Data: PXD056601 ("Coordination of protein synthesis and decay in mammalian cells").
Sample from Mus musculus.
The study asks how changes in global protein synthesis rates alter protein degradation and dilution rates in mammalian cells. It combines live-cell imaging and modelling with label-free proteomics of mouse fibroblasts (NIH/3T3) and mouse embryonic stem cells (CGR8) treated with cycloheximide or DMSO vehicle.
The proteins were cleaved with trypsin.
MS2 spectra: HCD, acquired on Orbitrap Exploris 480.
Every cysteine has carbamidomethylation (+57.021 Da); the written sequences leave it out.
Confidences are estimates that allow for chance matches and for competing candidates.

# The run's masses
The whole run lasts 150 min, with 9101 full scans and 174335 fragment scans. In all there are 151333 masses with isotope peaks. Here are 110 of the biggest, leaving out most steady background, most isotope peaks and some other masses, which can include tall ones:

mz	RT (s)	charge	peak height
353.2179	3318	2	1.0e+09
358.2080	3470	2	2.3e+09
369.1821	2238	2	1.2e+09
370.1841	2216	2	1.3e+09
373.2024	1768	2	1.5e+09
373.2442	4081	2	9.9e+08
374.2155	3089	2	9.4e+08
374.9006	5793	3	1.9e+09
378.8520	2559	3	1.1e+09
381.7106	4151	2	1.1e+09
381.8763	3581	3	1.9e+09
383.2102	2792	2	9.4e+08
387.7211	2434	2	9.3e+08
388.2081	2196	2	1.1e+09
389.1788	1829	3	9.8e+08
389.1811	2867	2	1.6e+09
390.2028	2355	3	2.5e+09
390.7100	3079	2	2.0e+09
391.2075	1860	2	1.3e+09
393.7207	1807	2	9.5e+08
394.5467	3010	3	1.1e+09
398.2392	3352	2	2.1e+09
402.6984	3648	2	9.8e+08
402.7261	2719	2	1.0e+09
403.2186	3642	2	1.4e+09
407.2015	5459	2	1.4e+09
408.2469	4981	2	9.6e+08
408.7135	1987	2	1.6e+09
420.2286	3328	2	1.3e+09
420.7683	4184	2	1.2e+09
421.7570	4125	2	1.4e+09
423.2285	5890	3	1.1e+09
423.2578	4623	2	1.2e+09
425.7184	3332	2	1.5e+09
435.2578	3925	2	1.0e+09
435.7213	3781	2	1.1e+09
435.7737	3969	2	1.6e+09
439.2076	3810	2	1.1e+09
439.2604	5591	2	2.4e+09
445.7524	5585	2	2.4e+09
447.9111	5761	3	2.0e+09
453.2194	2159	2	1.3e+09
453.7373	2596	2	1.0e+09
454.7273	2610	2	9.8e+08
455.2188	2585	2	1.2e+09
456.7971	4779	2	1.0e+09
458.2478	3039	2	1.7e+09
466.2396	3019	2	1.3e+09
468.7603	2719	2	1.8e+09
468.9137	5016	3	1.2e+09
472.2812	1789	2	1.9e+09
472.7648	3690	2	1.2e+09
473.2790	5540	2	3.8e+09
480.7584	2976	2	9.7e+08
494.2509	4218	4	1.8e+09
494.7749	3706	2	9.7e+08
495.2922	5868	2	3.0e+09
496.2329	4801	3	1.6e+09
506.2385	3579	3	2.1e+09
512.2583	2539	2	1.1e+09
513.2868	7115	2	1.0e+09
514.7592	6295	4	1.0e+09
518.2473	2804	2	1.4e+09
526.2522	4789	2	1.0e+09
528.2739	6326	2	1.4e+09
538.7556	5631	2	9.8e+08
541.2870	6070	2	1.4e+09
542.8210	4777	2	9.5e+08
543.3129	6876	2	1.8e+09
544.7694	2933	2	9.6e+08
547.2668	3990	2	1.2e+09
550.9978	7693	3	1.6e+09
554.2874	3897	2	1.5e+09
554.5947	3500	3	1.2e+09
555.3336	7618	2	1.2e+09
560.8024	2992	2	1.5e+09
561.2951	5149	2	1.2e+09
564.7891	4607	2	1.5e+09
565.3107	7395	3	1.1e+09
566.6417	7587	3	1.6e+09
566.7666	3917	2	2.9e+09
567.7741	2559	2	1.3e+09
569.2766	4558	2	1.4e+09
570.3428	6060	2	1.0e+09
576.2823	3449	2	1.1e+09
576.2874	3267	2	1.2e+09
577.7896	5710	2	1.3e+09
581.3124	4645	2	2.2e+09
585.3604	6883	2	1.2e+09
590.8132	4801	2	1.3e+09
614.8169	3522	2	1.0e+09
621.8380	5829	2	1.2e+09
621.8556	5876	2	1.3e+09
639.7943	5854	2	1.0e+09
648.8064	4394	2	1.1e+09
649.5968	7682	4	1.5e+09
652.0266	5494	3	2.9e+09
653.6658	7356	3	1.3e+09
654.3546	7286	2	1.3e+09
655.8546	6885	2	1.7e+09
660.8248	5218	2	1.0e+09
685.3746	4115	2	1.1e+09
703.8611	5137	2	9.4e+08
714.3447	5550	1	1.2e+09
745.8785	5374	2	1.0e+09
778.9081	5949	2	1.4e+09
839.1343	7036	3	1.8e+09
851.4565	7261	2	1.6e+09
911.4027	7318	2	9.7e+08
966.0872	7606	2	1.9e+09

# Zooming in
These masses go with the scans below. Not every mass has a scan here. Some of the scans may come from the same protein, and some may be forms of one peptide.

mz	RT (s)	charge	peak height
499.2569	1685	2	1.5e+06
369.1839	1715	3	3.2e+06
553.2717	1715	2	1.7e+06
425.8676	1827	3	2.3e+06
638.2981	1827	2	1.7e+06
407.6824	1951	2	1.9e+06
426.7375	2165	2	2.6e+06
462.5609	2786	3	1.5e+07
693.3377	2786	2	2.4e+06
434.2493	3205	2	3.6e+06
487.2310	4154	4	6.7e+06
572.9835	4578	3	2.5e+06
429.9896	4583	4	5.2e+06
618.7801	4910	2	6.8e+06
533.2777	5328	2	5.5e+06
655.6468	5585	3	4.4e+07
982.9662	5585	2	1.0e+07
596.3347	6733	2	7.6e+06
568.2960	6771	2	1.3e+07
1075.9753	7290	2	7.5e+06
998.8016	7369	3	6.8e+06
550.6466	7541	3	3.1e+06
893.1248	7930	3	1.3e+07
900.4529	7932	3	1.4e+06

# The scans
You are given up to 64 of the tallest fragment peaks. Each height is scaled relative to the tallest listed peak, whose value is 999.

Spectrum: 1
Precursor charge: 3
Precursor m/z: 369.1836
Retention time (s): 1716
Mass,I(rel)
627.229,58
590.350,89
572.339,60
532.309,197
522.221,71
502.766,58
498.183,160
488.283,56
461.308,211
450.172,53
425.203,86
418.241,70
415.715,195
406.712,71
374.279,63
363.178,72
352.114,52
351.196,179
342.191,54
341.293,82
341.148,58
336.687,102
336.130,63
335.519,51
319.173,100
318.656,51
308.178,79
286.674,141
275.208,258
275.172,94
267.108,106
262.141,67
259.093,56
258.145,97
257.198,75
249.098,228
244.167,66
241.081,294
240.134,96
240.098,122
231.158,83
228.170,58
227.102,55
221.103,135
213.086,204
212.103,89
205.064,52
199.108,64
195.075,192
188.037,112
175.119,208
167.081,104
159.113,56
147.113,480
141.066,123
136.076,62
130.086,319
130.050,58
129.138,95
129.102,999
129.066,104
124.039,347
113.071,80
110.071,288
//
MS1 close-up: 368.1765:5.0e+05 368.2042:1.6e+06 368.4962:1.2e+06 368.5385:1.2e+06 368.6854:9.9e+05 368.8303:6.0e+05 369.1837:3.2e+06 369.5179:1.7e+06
First choice: QEEEESVKK
Est. probability: 99%
Not ruled out: none found
Fragment annotation:
- y1-18, 129.102
- y1-17, 130.086
- y1, 147.113
- y4^2, 231.158
- b2-18, 240.098
- b2-17, 241.081
- y2-18, 257.198
- y2, 275.208
- y5-18^2, 286.674
- y6-18^2, 351.196
- prec-18^3, 363.178
- y3, 374.279
- y7-18^2, 415.715
- y4, 461.308
- b4-18, 498.183
- y5-18, 572.339
- y5, 590.350
- b5-18, 627.229

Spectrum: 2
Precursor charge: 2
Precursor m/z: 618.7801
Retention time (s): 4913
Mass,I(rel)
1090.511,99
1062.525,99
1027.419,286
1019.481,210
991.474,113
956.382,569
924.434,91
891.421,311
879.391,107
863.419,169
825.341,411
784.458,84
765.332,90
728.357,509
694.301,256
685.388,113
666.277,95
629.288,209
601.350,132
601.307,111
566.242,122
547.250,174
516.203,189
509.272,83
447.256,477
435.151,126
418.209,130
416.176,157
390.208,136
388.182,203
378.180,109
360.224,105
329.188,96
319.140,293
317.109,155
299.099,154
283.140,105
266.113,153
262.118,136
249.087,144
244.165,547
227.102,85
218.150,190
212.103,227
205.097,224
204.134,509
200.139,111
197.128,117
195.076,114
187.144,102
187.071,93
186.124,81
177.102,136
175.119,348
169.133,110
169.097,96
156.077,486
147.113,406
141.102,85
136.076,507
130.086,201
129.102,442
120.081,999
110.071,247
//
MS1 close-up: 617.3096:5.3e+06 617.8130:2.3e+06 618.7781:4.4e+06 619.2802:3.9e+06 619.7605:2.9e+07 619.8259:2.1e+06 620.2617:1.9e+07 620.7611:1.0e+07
First choice: FGEENIEVYH
Est. probability: 75%
Not ruled out: none found
Fragment annotation:
- imm H, 110.071
- imm F, 120.081
- imm Y, 136.076
- y1, 156.077
- a2, 177.102
- b2, 205.097
- y2, 319.140
- y3, 418.209
- y4, 547.250

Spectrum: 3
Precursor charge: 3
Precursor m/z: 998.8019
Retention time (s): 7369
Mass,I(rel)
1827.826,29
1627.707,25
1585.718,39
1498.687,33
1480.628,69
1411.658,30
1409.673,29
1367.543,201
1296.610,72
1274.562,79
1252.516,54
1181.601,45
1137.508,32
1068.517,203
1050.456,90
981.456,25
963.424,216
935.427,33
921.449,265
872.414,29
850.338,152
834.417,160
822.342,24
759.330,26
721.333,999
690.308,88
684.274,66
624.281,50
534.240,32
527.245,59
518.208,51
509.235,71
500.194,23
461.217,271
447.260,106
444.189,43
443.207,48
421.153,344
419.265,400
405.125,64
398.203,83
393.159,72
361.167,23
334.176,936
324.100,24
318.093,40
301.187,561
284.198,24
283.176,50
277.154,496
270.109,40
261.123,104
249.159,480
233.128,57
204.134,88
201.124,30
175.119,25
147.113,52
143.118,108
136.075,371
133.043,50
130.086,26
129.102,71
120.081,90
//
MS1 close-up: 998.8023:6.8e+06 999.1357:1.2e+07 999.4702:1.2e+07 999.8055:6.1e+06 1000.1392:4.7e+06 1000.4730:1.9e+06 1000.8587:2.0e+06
First choice: YLGIPGDKEYCISSDDLFSLPYCPGK
Est. probability: 99%
Not ruled out: none found
Fragment annotation:
- imm F, 120.081
- y1-18, 129.102
- y1-17, 130.086
- imm C(cam), 133.043
- imm Y, 136.075
- y1, 147.113
- int(IS), 201.124
- y2, 204.134
- int(PY-28), 233.128
- a2, 249.159
- int(PY), 261.123
- int(PGD), 270.109
- b2, 277.154
- y3-18, 283.176
- int(LGI), 284.198
- y3, 301.187
- int(SDD), 318.093
- int(YC), 324.100
- b3, 334.176
- y6^2, 361.167
- int(PGDK), 398.203
- int(SSDD), 405.125
- a4, 419.265
- int(PYC), 421.153
- y4-18, 443.207
- y4-17, 444.189
- b4, 447.260
- y4, 461.217
- int(PYCP), 518.208
- int(PGDKE), 527.245
- int(LPYC), 534.240
- y5, 624.281
- int(PGDKEY), 690.308
- y6, 721.333
- y7, 834.417
- y8, 921.449
- y9, 1068.517
- y10, 1181.601
- y22^2, 1274.562
- b12, 1409.673
- y12, 1411.658
- y13, 1498.687
- y14, 1585.718

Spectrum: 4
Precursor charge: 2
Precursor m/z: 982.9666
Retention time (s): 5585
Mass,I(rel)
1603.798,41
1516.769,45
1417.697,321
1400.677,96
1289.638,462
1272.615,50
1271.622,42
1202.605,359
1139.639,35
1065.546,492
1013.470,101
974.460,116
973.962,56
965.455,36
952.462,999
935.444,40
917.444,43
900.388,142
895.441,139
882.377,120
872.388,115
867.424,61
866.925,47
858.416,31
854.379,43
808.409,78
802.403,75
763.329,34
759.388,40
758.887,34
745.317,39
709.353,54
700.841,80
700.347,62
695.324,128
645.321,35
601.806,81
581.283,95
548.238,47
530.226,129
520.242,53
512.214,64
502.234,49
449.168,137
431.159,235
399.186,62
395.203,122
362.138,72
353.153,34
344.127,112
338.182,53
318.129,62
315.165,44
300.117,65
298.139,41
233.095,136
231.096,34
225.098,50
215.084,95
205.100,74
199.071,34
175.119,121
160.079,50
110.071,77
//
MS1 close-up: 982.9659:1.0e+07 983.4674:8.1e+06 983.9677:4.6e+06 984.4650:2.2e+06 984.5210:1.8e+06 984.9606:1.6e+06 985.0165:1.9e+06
First choice: MTESVQSHIGSLNWGYR
Est. probability: 99%
Not ruled out: none found
Fragment annotation:
- imm H, 110.071
- y1, 175.119
- a2, 205.100
- b2-18, 215.084
- int(SH), 225.098
- int(TE), 231.096
- b2, 233.095
- int(TES-18), 300.117
- int(SVQ), 315.165
- int(TES), 318.129
- y2, 338.182
- b3-18, 344.127
- b3, 362.138
- y3, 395.203
- b4-18, 431.159
- b4, 449.168
- a5, 520.242
- b5-18, 530.226
- b5, 548.238
- y4, 581.283
- y10^2, 601.806
- y11^2, 645.321
- y5, 695.324
- y12-18^2, 700.347
- y12-17^2, 700.841
- y12^2, 709.353
- b7-18, 745.317
- y13^2, 758.887
- y13^2 13C, 759.388
- b7, 763.329
- y14^2, 802.403
- y6, 808.409
- y15-17^2, 858.416
- y15^2, 866.925
- y15^2 13C, 867.424
- a8, 872.388
- b8-18, 882.377
- y7, 895.441
- b8, 900.388
- y16^2, 917.444
- y8-17, 935.444
- y8, 952.462
- prec-18^2, 973.962
- prec-17^2, 974.460
- b9, 1013.470
- y9, 1065.546
- y10, 1202.605
- y11-18, 1271.622
- y11-17, 1272.615
- y11, 1289.638
- y12-17, 1400.677
- y12, 1417.697
- y13, 1516.769
- y14, 1603.798

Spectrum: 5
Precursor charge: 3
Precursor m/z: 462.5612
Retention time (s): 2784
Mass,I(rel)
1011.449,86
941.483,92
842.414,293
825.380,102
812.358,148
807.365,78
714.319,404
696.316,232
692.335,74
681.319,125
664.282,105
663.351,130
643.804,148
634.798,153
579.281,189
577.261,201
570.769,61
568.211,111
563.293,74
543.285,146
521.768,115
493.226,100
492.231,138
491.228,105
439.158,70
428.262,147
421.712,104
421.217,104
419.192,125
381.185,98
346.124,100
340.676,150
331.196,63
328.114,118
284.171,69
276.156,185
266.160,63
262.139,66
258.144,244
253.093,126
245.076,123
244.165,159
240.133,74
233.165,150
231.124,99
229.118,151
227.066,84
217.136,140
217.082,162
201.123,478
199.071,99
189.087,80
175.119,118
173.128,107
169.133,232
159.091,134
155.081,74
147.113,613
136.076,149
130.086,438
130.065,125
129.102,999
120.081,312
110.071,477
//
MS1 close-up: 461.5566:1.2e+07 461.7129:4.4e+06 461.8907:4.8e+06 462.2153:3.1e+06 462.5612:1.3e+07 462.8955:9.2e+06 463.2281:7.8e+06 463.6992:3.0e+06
First choice: VEDTVKHDWEK
Est. probability: 99%
Not ruled out: none found
Fragment annotation:
- imm H, 110.071
- y1-18, 129.102
- y1-17, 130.086
- y1, 147.113
- imm W, 159.091
- int(DT-28), 189.087
- int(DT-18), 199.071
- a2, 201.123
- int(DT), 217.082
- int(ED-18), 227.066
- b2, 229.118
- int(ED), 245.076
- int(HD), 253.093
- y2-18, 258.144
- int(KH), 266.160
- y2, 276.156
- int(EDT-18), 328.114
- int(EDT), 346.124
- int(KHD), 381.185
- y6^2, 421.712
- y8^2, 521.768
- int(HDWE), 568.211
- y9-17^2, 570.769
- y4, 577.261
- y9^2, 579.281
- y10-18^2, 634.798
- y10^2, 643.804
- y5-18, 696.316
- y5, 714.319
- y6-17, 825.380
- y6, 842.414
- y7, 941.483

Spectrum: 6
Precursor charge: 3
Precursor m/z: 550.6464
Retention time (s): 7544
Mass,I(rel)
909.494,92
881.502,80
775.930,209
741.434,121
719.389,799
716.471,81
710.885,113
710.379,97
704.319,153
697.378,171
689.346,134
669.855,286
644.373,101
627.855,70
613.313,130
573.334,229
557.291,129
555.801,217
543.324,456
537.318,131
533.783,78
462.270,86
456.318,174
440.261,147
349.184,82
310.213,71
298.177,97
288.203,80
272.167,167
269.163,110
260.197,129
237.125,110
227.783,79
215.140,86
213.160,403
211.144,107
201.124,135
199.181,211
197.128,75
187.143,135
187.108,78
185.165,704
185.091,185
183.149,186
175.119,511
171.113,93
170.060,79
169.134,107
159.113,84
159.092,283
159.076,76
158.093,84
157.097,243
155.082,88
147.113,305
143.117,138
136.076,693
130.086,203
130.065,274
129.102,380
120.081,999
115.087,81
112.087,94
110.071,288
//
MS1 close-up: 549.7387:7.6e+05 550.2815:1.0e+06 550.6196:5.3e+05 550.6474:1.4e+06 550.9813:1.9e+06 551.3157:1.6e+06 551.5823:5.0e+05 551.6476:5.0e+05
First choice: VLVLDFVTPTPLGTR + a sodium ion in place of a proton (+21.982 Da) (site open)
Est. probability: 90%
Not ruled out: none found
Fragment annotation:
- imm R-17, 112.087
- imm F, 120.081
- int(LG-28), 143.117
- y1-17, 158.093
- int(GT), 159.076
- int(LG), 171.113
- y1, 175.119
- int(PL-28), 183.149
- a2, 185.165
- int(VT), 201.124
- int(PL), 211.144
- b2, 213.160
- y5^2, 272.167
- int(VTP), 298.177
- y9-18^2, 462.270
- y5, 543.324
- y11^2, 613.313
- y6, 644.373
- y12^2, 669.855
- y13-18^2, 710.379
- y13-17^2, 710.885
- y13^2, 719.389
- y7, 741.434
- y14^2, 775.930

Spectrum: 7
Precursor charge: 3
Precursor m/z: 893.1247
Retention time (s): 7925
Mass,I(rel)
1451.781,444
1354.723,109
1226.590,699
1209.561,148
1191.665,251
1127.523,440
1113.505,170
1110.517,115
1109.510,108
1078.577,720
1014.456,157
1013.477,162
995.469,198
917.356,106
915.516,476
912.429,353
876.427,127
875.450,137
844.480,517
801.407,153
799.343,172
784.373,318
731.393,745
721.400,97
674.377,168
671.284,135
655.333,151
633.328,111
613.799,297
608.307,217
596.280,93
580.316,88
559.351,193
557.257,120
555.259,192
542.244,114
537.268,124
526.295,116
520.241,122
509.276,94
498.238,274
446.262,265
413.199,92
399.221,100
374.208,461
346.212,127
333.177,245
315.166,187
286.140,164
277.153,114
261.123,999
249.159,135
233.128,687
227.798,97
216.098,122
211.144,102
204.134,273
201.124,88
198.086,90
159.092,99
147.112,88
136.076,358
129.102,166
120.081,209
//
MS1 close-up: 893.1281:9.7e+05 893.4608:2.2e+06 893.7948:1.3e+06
First choice: IPVTDEEQTNVPYIYAIGDILEGK
Est. probability: 98%
Not ruled out: none found
Fragment annotation:
- y1-18, 129.102
- imm Y, 136.076
- y1, 147.112
- int(TN-18), 198.086
- int(VT), 201.124
- y2, 204.134
- b2, 211.144
- int(TN), 216.098
- int(PY-28), 233.128
- int(YI-28), 249.159
- int(PY), 261.123
- int(YI), 277.153
- int(IGD), 286.140
- y3-18, 315.166
- y3, 333.177
- int(PYI), 374.208
- int(IGDI), 399.221
- y4, 446.262
- int(PYIY), 537.268
- int(PVTDE), 542.244
- y5, 559.351
- int(PYIYA), 608.307
- b6, 655.333
- int(PVTDEE), 671.284
- y6, 674.377
- y7, 731.393
- b7, 784.373
- y8, 844.480
- b8, 912.429
- y9, 915.516
- b9-18, 995.469
- b9, 1013.477
- y10, 1078.577
- b10-18, 1109.510
- b10-18 13C, 1110.517
- b10, 1127.523
- y11, 1191.665
- b11-17, 1209.561
- b11, 1226.590
- y12, 1354.723
- y13, 1451.781

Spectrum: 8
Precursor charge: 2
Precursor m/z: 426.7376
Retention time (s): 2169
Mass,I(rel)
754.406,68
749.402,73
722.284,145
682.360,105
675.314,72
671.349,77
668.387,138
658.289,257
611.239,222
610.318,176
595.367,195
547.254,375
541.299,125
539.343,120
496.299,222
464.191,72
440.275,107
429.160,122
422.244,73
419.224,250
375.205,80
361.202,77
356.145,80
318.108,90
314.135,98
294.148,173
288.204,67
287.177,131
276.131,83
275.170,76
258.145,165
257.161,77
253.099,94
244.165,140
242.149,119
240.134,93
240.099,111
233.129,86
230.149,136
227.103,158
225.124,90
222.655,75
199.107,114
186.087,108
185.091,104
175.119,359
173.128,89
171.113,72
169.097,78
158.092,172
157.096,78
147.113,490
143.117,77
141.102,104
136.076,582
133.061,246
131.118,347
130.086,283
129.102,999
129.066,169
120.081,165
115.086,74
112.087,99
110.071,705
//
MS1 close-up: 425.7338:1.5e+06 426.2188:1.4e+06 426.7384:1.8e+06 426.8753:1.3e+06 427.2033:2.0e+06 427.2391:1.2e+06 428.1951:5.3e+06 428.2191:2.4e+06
First choice: VAALEGHR
Est. probability: 45%
Not ruled out: QLLHEGR (5%)
More than one peptide fits the precursor and some of the fragments.
Fragment annotation under the best match:
- imm H, 110.071
- imm R-17, 112.087
- a2, 143.117
- y1-17, 158.092
- b2, 171.113
- y1, 175.119
- b3, 242.149
- b6, 541.299
- y6, 682.360

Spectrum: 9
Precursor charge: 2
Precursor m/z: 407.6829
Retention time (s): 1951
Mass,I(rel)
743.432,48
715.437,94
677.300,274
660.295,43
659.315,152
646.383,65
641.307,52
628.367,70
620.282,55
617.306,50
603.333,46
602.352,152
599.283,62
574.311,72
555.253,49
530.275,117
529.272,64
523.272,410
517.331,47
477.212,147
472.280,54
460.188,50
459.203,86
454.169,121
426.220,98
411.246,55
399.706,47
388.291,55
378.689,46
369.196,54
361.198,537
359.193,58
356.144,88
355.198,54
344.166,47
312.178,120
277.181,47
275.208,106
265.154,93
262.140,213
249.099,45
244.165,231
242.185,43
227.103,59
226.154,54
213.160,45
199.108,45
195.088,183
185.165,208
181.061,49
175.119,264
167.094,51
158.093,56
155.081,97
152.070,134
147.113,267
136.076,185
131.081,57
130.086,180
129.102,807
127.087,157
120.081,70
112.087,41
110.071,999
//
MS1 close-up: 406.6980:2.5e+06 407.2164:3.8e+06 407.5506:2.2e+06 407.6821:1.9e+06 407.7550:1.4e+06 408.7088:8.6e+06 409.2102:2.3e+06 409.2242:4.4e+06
First choice: HGSGDWR
Est. probability: 85%
Not ruled out: none found
Fragment annotation:
- imm H, 110.071
- imm R-17, 112.087
- y1-17, 158.093
- a2, 167.094
- y1, 175.119
- b2, 195.088
- y2, 361.198
- b5, 454.169
- y3-17, 459.203
- y5, 620.282
- y6, 677.300

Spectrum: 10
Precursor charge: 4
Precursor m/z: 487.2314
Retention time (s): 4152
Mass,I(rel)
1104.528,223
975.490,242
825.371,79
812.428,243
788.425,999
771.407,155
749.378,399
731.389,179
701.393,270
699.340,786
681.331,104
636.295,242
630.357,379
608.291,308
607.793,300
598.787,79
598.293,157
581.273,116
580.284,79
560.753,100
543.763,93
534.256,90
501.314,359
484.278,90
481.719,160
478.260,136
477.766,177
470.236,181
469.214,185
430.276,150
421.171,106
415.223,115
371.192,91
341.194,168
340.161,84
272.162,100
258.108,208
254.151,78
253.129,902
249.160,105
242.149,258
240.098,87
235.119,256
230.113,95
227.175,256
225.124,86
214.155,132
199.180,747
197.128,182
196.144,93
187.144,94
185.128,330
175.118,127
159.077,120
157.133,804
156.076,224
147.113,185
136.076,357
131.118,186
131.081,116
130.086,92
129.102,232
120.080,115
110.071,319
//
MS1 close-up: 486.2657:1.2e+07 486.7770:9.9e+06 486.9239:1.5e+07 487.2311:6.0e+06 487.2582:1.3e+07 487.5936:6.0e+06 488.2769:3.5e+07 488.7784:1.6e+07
First choice: unidentified
A peptide near this m/z would explain some peaks: ILQEYITQEGHK, charge 3, m/z 486.92; its peaks: y1 147.113, b2 227.175, y3 341.194, y4 470.236, b4 484.278, y5 598.293, y6 699.340, y7 812.428, y8 975.490, y9 1104.528

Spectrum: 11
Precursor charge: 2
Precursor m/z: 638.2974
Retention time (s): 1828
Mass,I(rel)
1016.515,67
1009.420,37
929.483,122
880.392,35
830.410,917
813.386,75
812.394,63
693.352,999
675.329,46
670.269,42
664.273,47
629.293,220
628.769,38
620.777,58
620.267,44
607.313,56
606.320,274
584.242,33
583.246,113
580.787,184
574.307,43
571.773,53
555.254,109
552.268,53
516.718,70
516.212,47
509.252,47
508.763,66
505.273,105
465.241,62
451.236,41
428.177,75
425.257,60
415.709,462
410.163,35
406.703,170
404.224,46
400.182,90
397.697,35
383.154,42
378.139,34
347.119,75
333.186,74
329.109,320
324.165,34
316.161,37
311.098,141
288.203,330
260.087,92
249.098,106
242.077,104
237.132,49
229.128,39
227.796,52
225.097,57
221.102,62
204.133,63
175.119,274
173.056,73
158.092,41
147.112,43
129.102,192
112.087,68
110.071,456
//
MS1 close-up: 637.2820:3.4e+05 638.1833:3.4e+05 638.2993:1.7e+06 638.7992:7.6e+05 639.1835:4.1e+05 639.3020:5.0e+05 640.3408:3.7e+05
First choice: DGSSVHSTTASAR
Est. probability: 99%
Not ruled out: none found
Fragment annotation:
- imm H, 110.071
- imm R-17, 112.087
- y1-17, 158.092
- b2, 173.056
- y1, 175.119
- int(HS), 225.097
- y2-17, 229.128
- int(VH), 237.132
- b3-18, 242.077
- b3, 260.087
- y3-17, 316.161
- int(SVH), 324.165
- b4-18, 329.109
- y3, 333.186
- b4, 347.119
- y4, 404.224
- y8-18^2, 406.703
- y8^2, 415.709
- b5-18, 428.177
- y9^2, 465.241
- y5, 505.273
- y10^2, 508.763
- a6, 555.254
- y12^2, 580.787
- b6, 583.246
- y6, 606.320
- prec-18^2, 629.293
- y7, 693.352
- y8-18, 812.394
- y8-17, 813.386
- y8, 830.410
- y9, 929.483
- y10, 1016.515

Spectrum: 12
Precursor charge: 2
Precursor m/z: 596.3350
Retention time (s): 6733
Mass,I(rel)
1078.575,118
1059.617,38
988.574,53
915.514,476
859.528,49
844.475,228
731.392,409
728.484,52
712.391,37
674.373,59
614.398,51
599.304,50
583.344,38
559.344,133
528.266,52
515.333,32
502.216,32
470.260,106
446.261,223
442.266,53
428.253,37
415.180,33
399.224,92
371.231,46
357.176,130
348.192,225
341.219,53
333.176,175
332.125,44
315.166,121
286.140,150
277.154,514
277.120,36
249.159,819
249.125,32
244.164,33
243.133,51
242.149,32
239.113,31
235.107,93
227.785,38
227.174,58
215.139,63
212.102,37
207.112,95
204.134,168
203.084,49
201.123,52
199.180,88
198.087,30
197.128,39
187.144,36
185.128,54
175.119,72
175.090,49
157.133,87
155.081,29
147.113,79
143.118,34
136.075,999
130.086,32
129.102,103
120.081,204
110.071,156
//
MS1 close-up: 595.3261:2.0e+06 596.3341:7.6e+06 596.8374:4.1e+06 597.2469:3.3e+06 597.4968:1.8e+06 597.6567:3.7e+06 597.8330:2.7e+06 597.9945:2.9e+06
Against scan 7, this peptide measures about 1485.70 Da lighter. Recurring here: that scan's y3, y4, y5, y6, y7, y8, y9 and y10.
First choice: IYAIGDILEGK
Est. probability: 99%
Not ruled out: none found
Fragment annotation:
- y1-18, 129.102
- y1-17, 130.086
- imm Y, 136.075
- y1, 147.113
- int(AI-28), 157.133
- int(AI), 185.128
- int(IL-28), 199.180
- y2, 204.134
- int(YA-28), 207.112
- int(LE-28), 215.139
- int(IL), 227.174
- int(YA), 235.107
- int(AIG), 242.149
- int(LE), 243.133
- a2, 249.159
- b2, 277.154
- int(IGD), 286.140
- y3-18, 315.166
- y3, 333.176
- b3, 348.192
- int(AIGD), 357.176
- int(IGDI), 399.224
- y4-18, 428.253
- y4, 446.261
- y5, 559.344
- y6, 674.373
- y7, 731.392
- y8, 844.475
- y9, 915.514
- y10, 1078.575

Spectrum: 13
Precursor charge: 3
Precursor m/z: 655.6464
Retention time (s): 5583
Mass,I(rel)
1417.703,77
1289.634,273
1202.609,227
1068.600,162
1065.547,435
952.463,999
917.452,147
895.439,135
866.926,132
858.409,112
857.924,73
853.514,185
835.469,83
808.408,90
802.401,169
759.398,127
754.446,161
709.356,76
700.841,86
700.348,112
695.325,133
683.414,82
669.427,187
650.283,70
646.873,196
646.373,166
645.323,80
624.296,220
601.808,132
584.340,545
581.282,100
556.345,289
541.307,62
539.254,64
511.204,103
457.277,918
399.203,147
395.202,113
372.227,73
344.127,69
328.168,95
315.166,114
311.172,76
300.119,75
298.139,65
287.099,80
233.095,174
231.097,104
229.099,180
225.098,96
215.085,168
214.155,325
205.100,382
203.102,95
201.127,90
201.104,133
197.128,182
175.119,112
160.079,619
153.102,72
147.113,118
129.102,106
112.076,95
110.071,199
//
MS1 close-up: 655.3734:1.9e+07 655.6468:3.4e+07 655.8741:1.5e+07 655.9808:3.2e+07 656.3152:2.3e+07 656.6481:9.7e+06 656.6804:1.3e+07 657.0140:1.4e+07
The same neutral mass as scan 4, in a different charge state and at about the same time. Shared peaks include that scan's y10^2, y11, y11^2, y12, y12^2, y14^2, y15^2 and y16^2.
First choice: MTESVQSHIGSLNWGYR
Est. probability: 99%
Not ruled out: none found
Fragment annotation:
- imm H, 110.071
- y1, 175.119
- int(TE-28), 203.102
- a2, 205.100
- b2-18, 215.085
- int(SH), 225.098
- int(TE), 231.097
- b2, 233.095
- int(SVQ), 315.166
- b3-18, 344.127
- y3, 395.202
- y4, 581.282
- y10^2, 601.808
- y11^2, 645.323
- y5, 695.325
- y12-18^2, 700.348
- y12-17^2, 700.841
- y12^2, 709.356
- y14^2, 802.401
- y6, 808.408
- y15-18^2, 857.924
- y15-17^2, 858.409
- y15^2, 866.926
- y7, 895.439
- y16^2, 917.452
- y8, 952.463
- y9, 1065.547
- y10, 1202.609
- y11, 1289.634
- y12, 1417.703
Probable co-eluting peptide: QIGDNLIVPGGVK, charge 2, m/z 655.37; its peaks: y1 147.113, y5 457.277, y6 556.345, y7 669.427, y11 1068.600

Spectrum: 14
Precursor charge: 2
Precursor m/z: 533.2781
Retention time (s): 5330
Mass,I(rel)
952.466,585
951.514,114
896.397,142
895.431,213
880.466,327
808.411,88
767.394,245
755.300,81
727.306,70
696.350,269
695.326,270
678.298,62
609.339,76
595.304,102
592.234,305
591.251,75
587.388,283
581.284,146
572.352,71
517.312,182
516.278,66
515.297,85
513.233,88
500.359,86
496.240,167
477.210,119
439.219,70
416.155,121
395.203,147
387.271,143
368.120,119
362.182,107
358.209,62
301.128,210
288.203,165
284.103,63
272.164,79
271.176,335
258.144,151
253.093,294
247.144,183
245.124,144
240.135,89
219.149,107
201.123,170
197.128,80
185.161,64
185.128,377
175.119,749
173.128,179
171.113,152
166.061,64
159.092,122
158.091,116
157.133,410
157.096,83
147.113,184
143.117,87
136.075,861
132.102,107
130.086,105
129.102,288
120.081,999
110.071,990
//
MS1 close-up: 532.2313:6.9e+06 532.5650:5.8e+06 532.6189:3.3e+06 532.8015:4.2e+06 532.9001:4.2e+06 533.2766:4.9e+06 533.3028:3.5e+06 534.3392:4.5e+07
Relative to scan 13, this peptide measures about 899.38 Da lighter. Shared peaks include scan 13's y1, y3, y4, y5, y6, y7 and y8.
First choice: IGSLNWGYR
Est. probability: 99%
Not ruled out: none found
Fragment annotation:
- imm Y, 136.075
- a2, 143.117
- y1-17, 158.091
- imm W, 159.092
- b2, 171.113
- y1, 175.119
- b3-18, 240.135
- b3, 258.144
- y3, 395.203
- y7-18^2, 439.219
- y4, 581.284
- y5-17, 678.298
- y5, 695.326
- y6, 808.411
- y7, 895.431
- y8, 952.466

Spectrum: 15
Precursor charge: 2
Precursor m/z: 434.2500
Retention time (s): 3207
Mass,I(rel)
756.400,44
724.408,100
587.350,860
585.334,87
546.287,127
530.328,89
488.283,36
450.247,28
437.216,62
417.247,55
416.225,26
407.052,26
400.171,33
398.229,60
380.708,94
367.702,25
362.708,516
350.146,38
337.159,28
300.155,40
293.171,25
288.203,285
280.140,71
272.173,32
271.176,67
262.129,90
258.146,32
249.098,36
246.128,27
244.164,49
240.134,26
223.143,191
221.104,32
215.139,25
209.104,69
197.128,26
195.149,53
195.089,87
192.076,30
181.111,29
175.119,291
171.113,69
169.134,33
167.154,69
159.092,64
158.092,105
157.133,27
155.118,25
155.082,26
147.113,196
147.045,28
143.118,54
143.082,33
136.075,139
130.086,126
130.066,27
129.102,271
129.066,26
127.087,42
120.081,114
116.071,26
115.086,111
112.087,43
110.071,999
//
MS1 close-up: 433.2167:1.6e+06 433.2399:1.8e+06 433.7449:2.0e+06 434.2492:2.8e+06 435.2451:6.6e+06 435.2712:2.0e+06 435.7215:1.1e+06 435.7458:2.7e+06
First choice: no confident match

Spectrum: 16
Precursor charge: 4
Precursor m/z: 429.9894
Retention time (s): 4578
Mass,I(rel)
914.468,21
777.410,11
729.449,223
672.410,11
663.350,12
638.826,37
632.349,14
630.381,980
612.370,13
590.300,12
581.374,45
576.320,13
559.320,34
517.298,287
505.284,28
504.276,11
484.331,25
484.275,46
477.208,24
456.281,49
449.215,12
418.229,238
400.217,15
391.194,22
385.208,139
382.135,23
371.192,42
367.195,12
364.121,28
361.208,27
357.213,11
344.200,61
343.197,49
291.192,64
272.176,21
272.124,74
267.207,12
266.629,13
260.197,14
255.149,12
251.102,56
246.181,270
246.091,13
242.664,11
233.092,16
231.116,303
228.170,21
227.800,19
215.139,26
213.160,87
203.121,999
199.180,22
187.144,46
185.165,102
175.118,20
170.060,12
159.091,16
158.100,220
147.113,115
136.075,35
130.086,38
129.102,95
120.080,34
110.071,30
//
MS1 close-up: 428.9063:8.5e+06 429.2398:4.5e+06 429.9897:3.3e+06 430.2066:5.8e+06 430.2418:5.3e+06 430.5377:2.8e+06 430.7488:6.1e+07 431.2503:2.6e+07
First choice: LTLLPGHAHSSVLSER
Est. probability: 90%
Not ruled out: none found
Fragment annotation:
- imm H, 110.071
- y1, 175.118
- a2, 187.144
- b2, 215.139
- b10^3, 343.197
- y3, 391.194
- y4, 504.276
- b10-18^2, 505.284
- y11^2, 590.300
- y12^2, 638.826
- y7, 777.410
- y8, 914.468
Probable co-eluting peptide: MVLVGDVK, charge 2, m/z 430.75; its peaks: y1 147.113, b2 231.116, y2 246.181, b3 344.200, y3 361.208, y4 418.229, y5 517.298, y6 630.381, y7 729.449

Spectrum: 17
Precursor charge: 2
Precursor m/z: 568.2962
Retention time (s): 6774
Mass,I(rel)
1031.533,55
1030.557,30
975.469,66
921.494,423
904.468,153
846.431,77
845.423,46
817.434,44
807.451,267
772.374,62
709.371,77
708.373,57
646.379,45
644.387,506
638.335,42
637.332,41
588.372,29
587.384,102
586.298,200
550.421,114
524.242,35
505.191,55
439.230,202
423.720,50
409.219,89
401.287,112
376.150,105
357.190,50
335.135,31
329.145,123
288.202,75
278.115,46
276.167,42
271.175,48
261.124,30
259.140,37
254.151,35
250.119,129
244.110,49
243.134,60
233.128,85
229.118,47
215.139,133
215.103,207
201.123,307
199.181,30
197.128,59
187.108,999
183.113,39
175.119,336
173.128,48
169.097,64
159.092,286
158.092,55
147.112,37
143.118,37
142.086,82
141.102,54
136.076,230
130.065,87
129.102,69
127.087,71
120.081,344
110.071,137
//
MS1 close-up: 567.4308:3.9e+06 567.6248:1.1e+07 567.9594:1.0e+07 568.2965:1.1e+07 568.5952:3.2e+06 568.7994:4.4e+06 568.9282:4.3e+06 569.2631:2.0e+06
First choice: DVNYGWLIR
Est. probability: 99%
Not ruled out: none found
Fragment annotation:
- imm Y, 136.076
- y1-17, 158.092
- imm W, 159.092
- y1, 175.119
- a2, 187.108
- b2, 215.103
- int(GW), 244.110
- int(NY-28), 250.119
- y2-17, 271.175
- int(NY), 278.115
- y2, 288.202
- b3, 329.145
- int(NYG), 335.135
- int(GWL), 357.190
- y3, 401.287
- y5, 644.387
- y6, 807.451
- y7-17, 904.468
- y7, 921.494
Probable co-eluting peptide: DLQGLTVEHAIDSFR, charge 3, m/z 567.62; its peaks: b2 229.118, y3 409.219, y4 524.242, y5 637.332, y7 845.423

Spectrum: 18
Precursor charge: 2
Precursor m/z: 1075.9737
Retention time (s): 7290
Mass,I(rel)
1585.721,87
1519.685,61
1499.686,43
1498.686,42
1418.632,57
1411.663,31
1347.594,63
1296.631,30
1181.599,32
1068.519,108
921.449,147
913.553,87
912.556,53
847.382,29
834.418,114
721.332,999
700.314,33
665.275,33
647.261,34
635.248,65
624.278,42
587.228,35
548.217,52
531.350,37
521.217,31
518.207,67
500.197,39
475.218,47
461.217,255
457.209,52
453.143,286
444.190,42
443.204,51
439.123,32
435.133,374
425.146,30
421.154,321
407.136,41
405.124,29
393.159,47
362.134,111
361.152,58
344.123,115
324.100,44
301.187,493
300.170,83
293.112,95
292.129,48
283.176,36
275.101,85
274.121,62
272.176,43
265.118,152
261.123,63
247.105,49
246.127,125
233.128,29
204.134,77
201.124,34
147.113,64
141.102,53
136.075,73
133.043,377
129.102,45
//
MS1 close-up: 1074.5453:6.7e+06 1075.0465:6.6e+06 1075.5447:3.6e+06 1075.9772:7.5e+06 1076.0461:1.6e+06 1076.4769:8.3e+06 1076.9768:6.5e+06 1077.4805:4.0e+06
Compared with scan 3, the neutral mass is about 843.45 Da lighter. Recurring here: scan 3's y6, y7, y8, y9, y10, y12, y13 and y14.
First choice: EYCISSDDLFSLPYCPGK
Est. probability: 99%
Not ruled out: none found
Fragment annotation:
- y1-18, 129.102
- imm C(cam), 133.043
- imm Y, 136.075
- y1, 147.113
- int(IS), 201.124
- y2, 204.134
- int(PY-28), 233.128
- int(CI-28), 246.127
- int(PY), 261.123
- a2, 265.118
- int(CI), 274.121
- b2-18, 275.101
- y3-18, 283.176
- b2, 293.112
- y3, 301.187
- int(YC), 324.100
- int(CIS), 361.152
- int(SSDD), 405.124
- int(PYC), 421.154
- a3, 425.146
- b3-18, 435.133
- y4-18, 443.204
- y4-17, 444.190
- b3, 453.143
- y4, 461.217
- int(PYCP), 518.207
- b4-18, 548.217
- y5, 624.278
- b5-18, 635.248
- y6, 721.332
- y7, 834.418
- y8, 921.449
- y9, 1068.519
- y10, 1181.599
- y11, 1296.631
- y12, 1411.663
- y13, 1498.686
- y13 13C, 1499.686
- y14, 1585.721

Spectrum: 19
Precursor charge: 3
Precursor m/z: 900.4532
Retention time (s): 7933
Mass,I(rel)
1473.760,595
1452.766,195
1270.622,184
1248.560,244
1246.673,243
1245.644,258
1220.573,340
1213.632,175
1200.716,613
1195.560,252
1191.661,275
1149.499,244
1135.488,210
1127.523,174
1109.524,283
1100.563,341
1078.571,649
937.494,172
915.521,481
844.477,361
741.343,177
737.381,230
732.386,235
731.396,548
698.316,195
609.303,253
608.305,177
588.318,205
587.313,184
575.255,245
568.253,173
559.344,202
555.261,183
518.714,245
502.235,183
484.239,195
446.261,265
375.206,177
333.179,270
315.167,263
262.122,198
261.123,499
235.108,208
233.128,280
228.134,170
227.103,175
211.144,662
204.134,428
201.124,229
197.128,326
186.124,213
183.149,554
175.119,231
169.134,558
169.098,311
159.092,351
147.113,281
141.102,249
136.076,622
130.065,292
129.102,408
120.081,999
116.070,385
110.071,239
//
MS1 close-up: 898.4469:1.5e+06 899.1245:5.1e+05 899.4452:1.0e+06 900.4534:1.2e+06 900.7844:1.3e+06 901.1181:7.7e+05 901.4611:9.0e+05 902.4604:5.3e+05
Compared with scan 7, this peptide measures about 21.99 Da heavier. The peaks in common include that scan's y3, y4, y5, y7, y8, y9, y10 and y11. Shifted by that mass: scan 7's b10 to 1149.499, b11 to 1248.560.
First choice: IPVTDEEQTNVPYIYAIGDILEGK plus a sodium ion in place of a proton (+21.982 Da), site not determined
Est. probability: 90%
Not ruled out: none found
Fragment annotation:
- y1-18, 129.102
- imm Y, 136.076
- y1, 147.113
- a2, 183.149
- y2-18, 186.124
- y2, 204.134
- b2, 211.144
- y3-18, 315.167
- y3, 333.179
- y4, 446.261
- y5, 559.344
- int(PYIYA), 608.305
- y7, 731.396
- y8, 844.477
- y9, 915.521
- y10, 1078.571
- b10, 1149.499
- y11, 1191.661
- y21^2, 1195.560
- a11, 1220.573
- b11, 1248.560

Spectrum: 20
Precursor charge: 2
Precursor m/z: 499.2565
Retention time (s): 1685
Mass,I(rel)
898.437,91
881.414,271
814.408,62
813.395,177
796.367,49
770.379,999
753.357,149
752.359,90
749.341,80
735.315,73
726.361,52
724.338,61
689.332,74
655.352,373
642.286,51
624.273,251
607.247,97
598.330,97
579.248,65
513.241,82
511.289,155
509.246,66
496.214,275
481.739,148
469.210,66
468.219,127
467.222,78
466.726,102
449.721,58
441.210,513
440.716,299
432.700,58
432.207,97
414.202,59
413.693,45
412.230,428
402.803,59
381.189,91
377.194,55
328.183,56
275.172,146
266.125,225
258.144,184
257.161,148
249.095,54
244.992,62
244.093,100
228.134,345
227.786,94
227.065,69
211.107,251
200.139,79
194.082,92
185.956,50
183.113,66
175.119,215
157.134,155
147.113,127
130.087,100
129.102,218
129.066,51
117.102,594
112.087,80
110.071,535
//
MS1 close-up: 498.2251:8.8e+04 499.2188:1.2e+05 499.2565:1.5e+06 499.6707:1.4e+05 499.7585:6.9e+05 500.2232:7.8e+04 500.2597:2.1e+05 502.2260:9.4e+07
First choice: VQN(+0.98)GSVHQK
Est. probability: 99%
Not ruled out: none found
Fragment annotation:
- imm H, 110.071
- y1-18, 129.102
- y1-17, 130.087
- y1, 147.113
- a2, 200.139
- b2-17, 211.107
- b2, 228.134
- int(QN(+0.98)), 244.093
- y2-18, 257.161
- y2-17, 258.144
- int(HQ), 266.125
- y2, 275.172
- y6^2, 328.183
- int(GSVH), 381.189
- y3, 412.230
- y8-18^2, 440.716
- y8-17^2, 441.210
- y8^2, 449.721
- y5, 598.330
- y6, 655.352
- y7-17, 753.357
- y7, 770.379
- y8-17, 881.414
- y8, 898.437

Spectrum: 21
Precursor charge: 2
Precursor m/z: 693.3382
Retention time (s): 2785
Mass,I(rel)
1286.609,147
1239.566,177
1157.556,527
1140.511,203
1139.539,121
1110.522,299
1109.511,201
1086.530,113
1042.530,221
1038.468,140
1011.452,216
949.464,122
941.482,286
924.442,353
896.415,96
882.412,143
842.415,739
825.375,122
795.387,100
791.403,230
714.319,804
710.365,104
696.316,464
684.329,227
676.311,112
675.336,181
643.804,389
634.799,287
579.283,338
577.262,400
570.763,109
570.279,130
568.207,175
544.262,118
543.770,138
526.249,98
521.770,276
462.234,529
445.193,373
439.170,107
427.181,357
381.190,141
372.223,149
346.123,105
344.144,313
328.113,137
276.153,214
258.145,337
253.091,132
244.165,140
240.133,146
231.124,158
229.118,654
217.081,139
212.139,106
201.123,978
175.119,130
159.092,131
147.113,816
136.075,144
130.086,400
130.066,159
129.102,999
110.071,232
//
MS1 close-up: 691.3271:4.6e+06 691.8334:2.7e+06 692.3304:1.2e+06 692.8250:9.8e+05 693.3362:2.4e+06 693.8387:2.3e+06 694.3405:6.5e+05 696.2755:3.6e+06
The same neutral mass as scan 5, at another charge and at about the same time. Recurring here: scan 5's y2, y4, y5, y6, y7, y8^2, y9^2 and y10^2.
First choice: VEDTVKHDWEK
Est. probability: 99%
Not ruled out: none found
Fragment annotation:
- imm H, 110.071
- y1-18, 129.102
- y1-17, 130.086
- y1, 147.113
- imm W, 159.092
- a2, 201.123
- int(DT), 217.081
- b2, 229.118
- int(HD), 253.091
- y2-18, 258.145
- y2, 276.153
- int(EDT-18), 328.113
- b3, 344.144
- int(EDT), 346.123
- int(KHD), 381.190
- b4-18, 427.181
- int(HDW), 439.170
- b4, 445.193
- y3, 462.234
- y8^2, 521.770
- b5-18, 526.249
- b5, 544.262
- y9-18^2, 570.279
- y4, 577.262
- y9^2, 579.283
- y10-18^2, 634.799
- y10^2, 643.804
- prec-18^2, 684.329
- y5-18, 696.316
- y5, 714.319
- b7-18, 791.403
- y6, 842.415
- b8, 924.442
- y7, 941.482
- y8, 1042.530
- b9, 1110.522
- y9-18, 1139.539
- y9, 1157.556
- b10, 1239.566
- y10, 1286.609

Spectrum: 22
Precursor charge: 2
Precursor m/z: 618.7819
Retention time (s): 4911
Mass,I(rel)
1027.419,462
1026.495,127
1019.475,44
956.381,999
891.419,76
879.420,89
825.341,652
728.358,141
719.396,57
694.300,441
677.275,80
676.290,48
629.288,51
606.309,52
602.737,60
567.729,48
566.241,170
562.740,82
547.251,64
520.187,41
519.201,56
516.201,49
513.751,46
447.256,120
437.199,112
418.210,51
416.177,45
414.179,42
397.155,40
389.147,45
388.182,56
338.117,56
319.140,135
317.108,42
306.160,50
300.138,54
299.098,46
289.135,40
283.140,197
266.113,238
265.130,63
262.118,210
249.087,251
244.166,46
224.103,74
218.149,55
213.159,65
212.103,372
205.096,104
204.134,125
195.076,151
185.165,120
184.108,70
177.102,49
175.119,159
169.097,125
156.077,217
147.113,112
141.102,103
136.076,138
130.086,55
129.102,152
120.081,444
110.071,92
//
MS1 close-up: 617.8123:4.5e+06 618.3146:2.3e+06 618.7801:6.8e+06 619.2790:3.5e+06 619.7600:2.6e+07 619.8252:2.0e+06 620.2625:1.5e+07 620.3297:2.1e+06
First choice: FGEENIEVYH
Est. probability: 75%
Not ruled out: none found
Fragment annotation:
- imm H, 110.071
- imm F, 120.081
- imm Y, 136.076
- y1, 156.077
- a2, 177.102
- b2, 205.096
- y2, 319.140
- y3, 418.210
- y4, 547.251

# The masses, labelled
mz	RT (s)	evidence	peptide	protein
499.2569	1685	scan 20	VQN(+0.98)GSVHQK	Ythdf2
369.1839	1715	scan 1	QEEEESVKK	Ythdf2
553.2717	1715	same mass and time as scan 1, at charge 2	QEEEESVKK	Ythdf2
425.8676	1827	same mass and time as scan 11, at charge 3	DGSSVHSTTASAR	Irf2bpl
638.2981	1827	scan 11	DGSSVHSTTASAR	Irf2bpl
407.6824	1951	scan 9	HGSGDWR	Irf2bpl
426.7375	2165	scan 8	VAALEGHR (only a guess)	Ankrd50, if the peptide is right
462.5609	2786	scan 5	VEDTVKHDWEK	Txnrd1
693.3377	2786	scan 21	VEDTVKHDWEK	Txnrd1
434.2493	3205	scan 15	unassigned	-
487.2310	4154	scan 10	unassigned	-
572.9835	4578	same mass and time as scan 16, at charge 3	LTLLPGHAHSSVLSER	Uprt
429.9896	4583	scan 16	LTLLPGHAHSSVLSER	Uprt
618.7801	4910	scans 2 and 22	FGEENIEVYH (uncertain)	Txnrd1, if the peptide is right
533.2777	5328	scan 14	IGSLNWGYR	Txnrd1 (or a close relative)
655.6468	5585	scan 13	MTESVQSHIGSLNWGYR	Txnrd1
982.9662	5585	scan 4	MTESVQSHIGSLNWGYR	Txnrd1
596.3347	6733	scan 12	IYAIGDILEGK	Txnrd1
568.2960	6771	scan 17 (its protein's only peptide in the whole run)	DVNYGWLIR	Mt-Cyb (rests on one peptide)
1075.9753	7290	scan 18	EYCISSDDLFSLPYCPGK	Txnrd1
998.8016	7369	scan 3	YLGIPGDKEYCISSDDLFSLPYCPGK	Txnrd1
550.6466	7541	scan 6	VLVLDFVTPTPLGTR and a sodium ion in place of a proton (+21.982 Da), position not fixed by the fragments	Txnrd1
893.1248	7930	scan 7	IPVTDEEQTNVPYIYAIGDILEGK	Txnrd1
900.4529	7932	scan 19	IPVTDEEQTNVPYIYAIGDILEGK with a sodium ion in place of a proton (+21.982 Da); the site is not settled	Txnrd1

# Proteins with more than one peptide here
- Scans 1 and 20: 2 peptides of YTH domain-containing family protein 2 (Ythdf2, Q91YT7). These scans cover residues 18-26 and 564-572 of its 579 residues.
- Scans 3, 4, 5, 6, 7, 12, 13, 14, 18, 19 and 21: 8 peptides of Thioredoxin reductase 1, cytoplasmic (Txnrd1, Q9JMH6). These scans cover residues 152-166, 204-231, 281-306 and 430-453 of its 613 residues. 1 of the peptides could also come from a close relative. Scans 2 and 22 may belong here too.
- Scans 9 and 11: 2 peptides of Probable E3 ubiquitin-protein ligase IRF2BPL (Irf2bpl, Q8K3X4). These scans cover residues 445-451 and 621-633 of its 775 residues.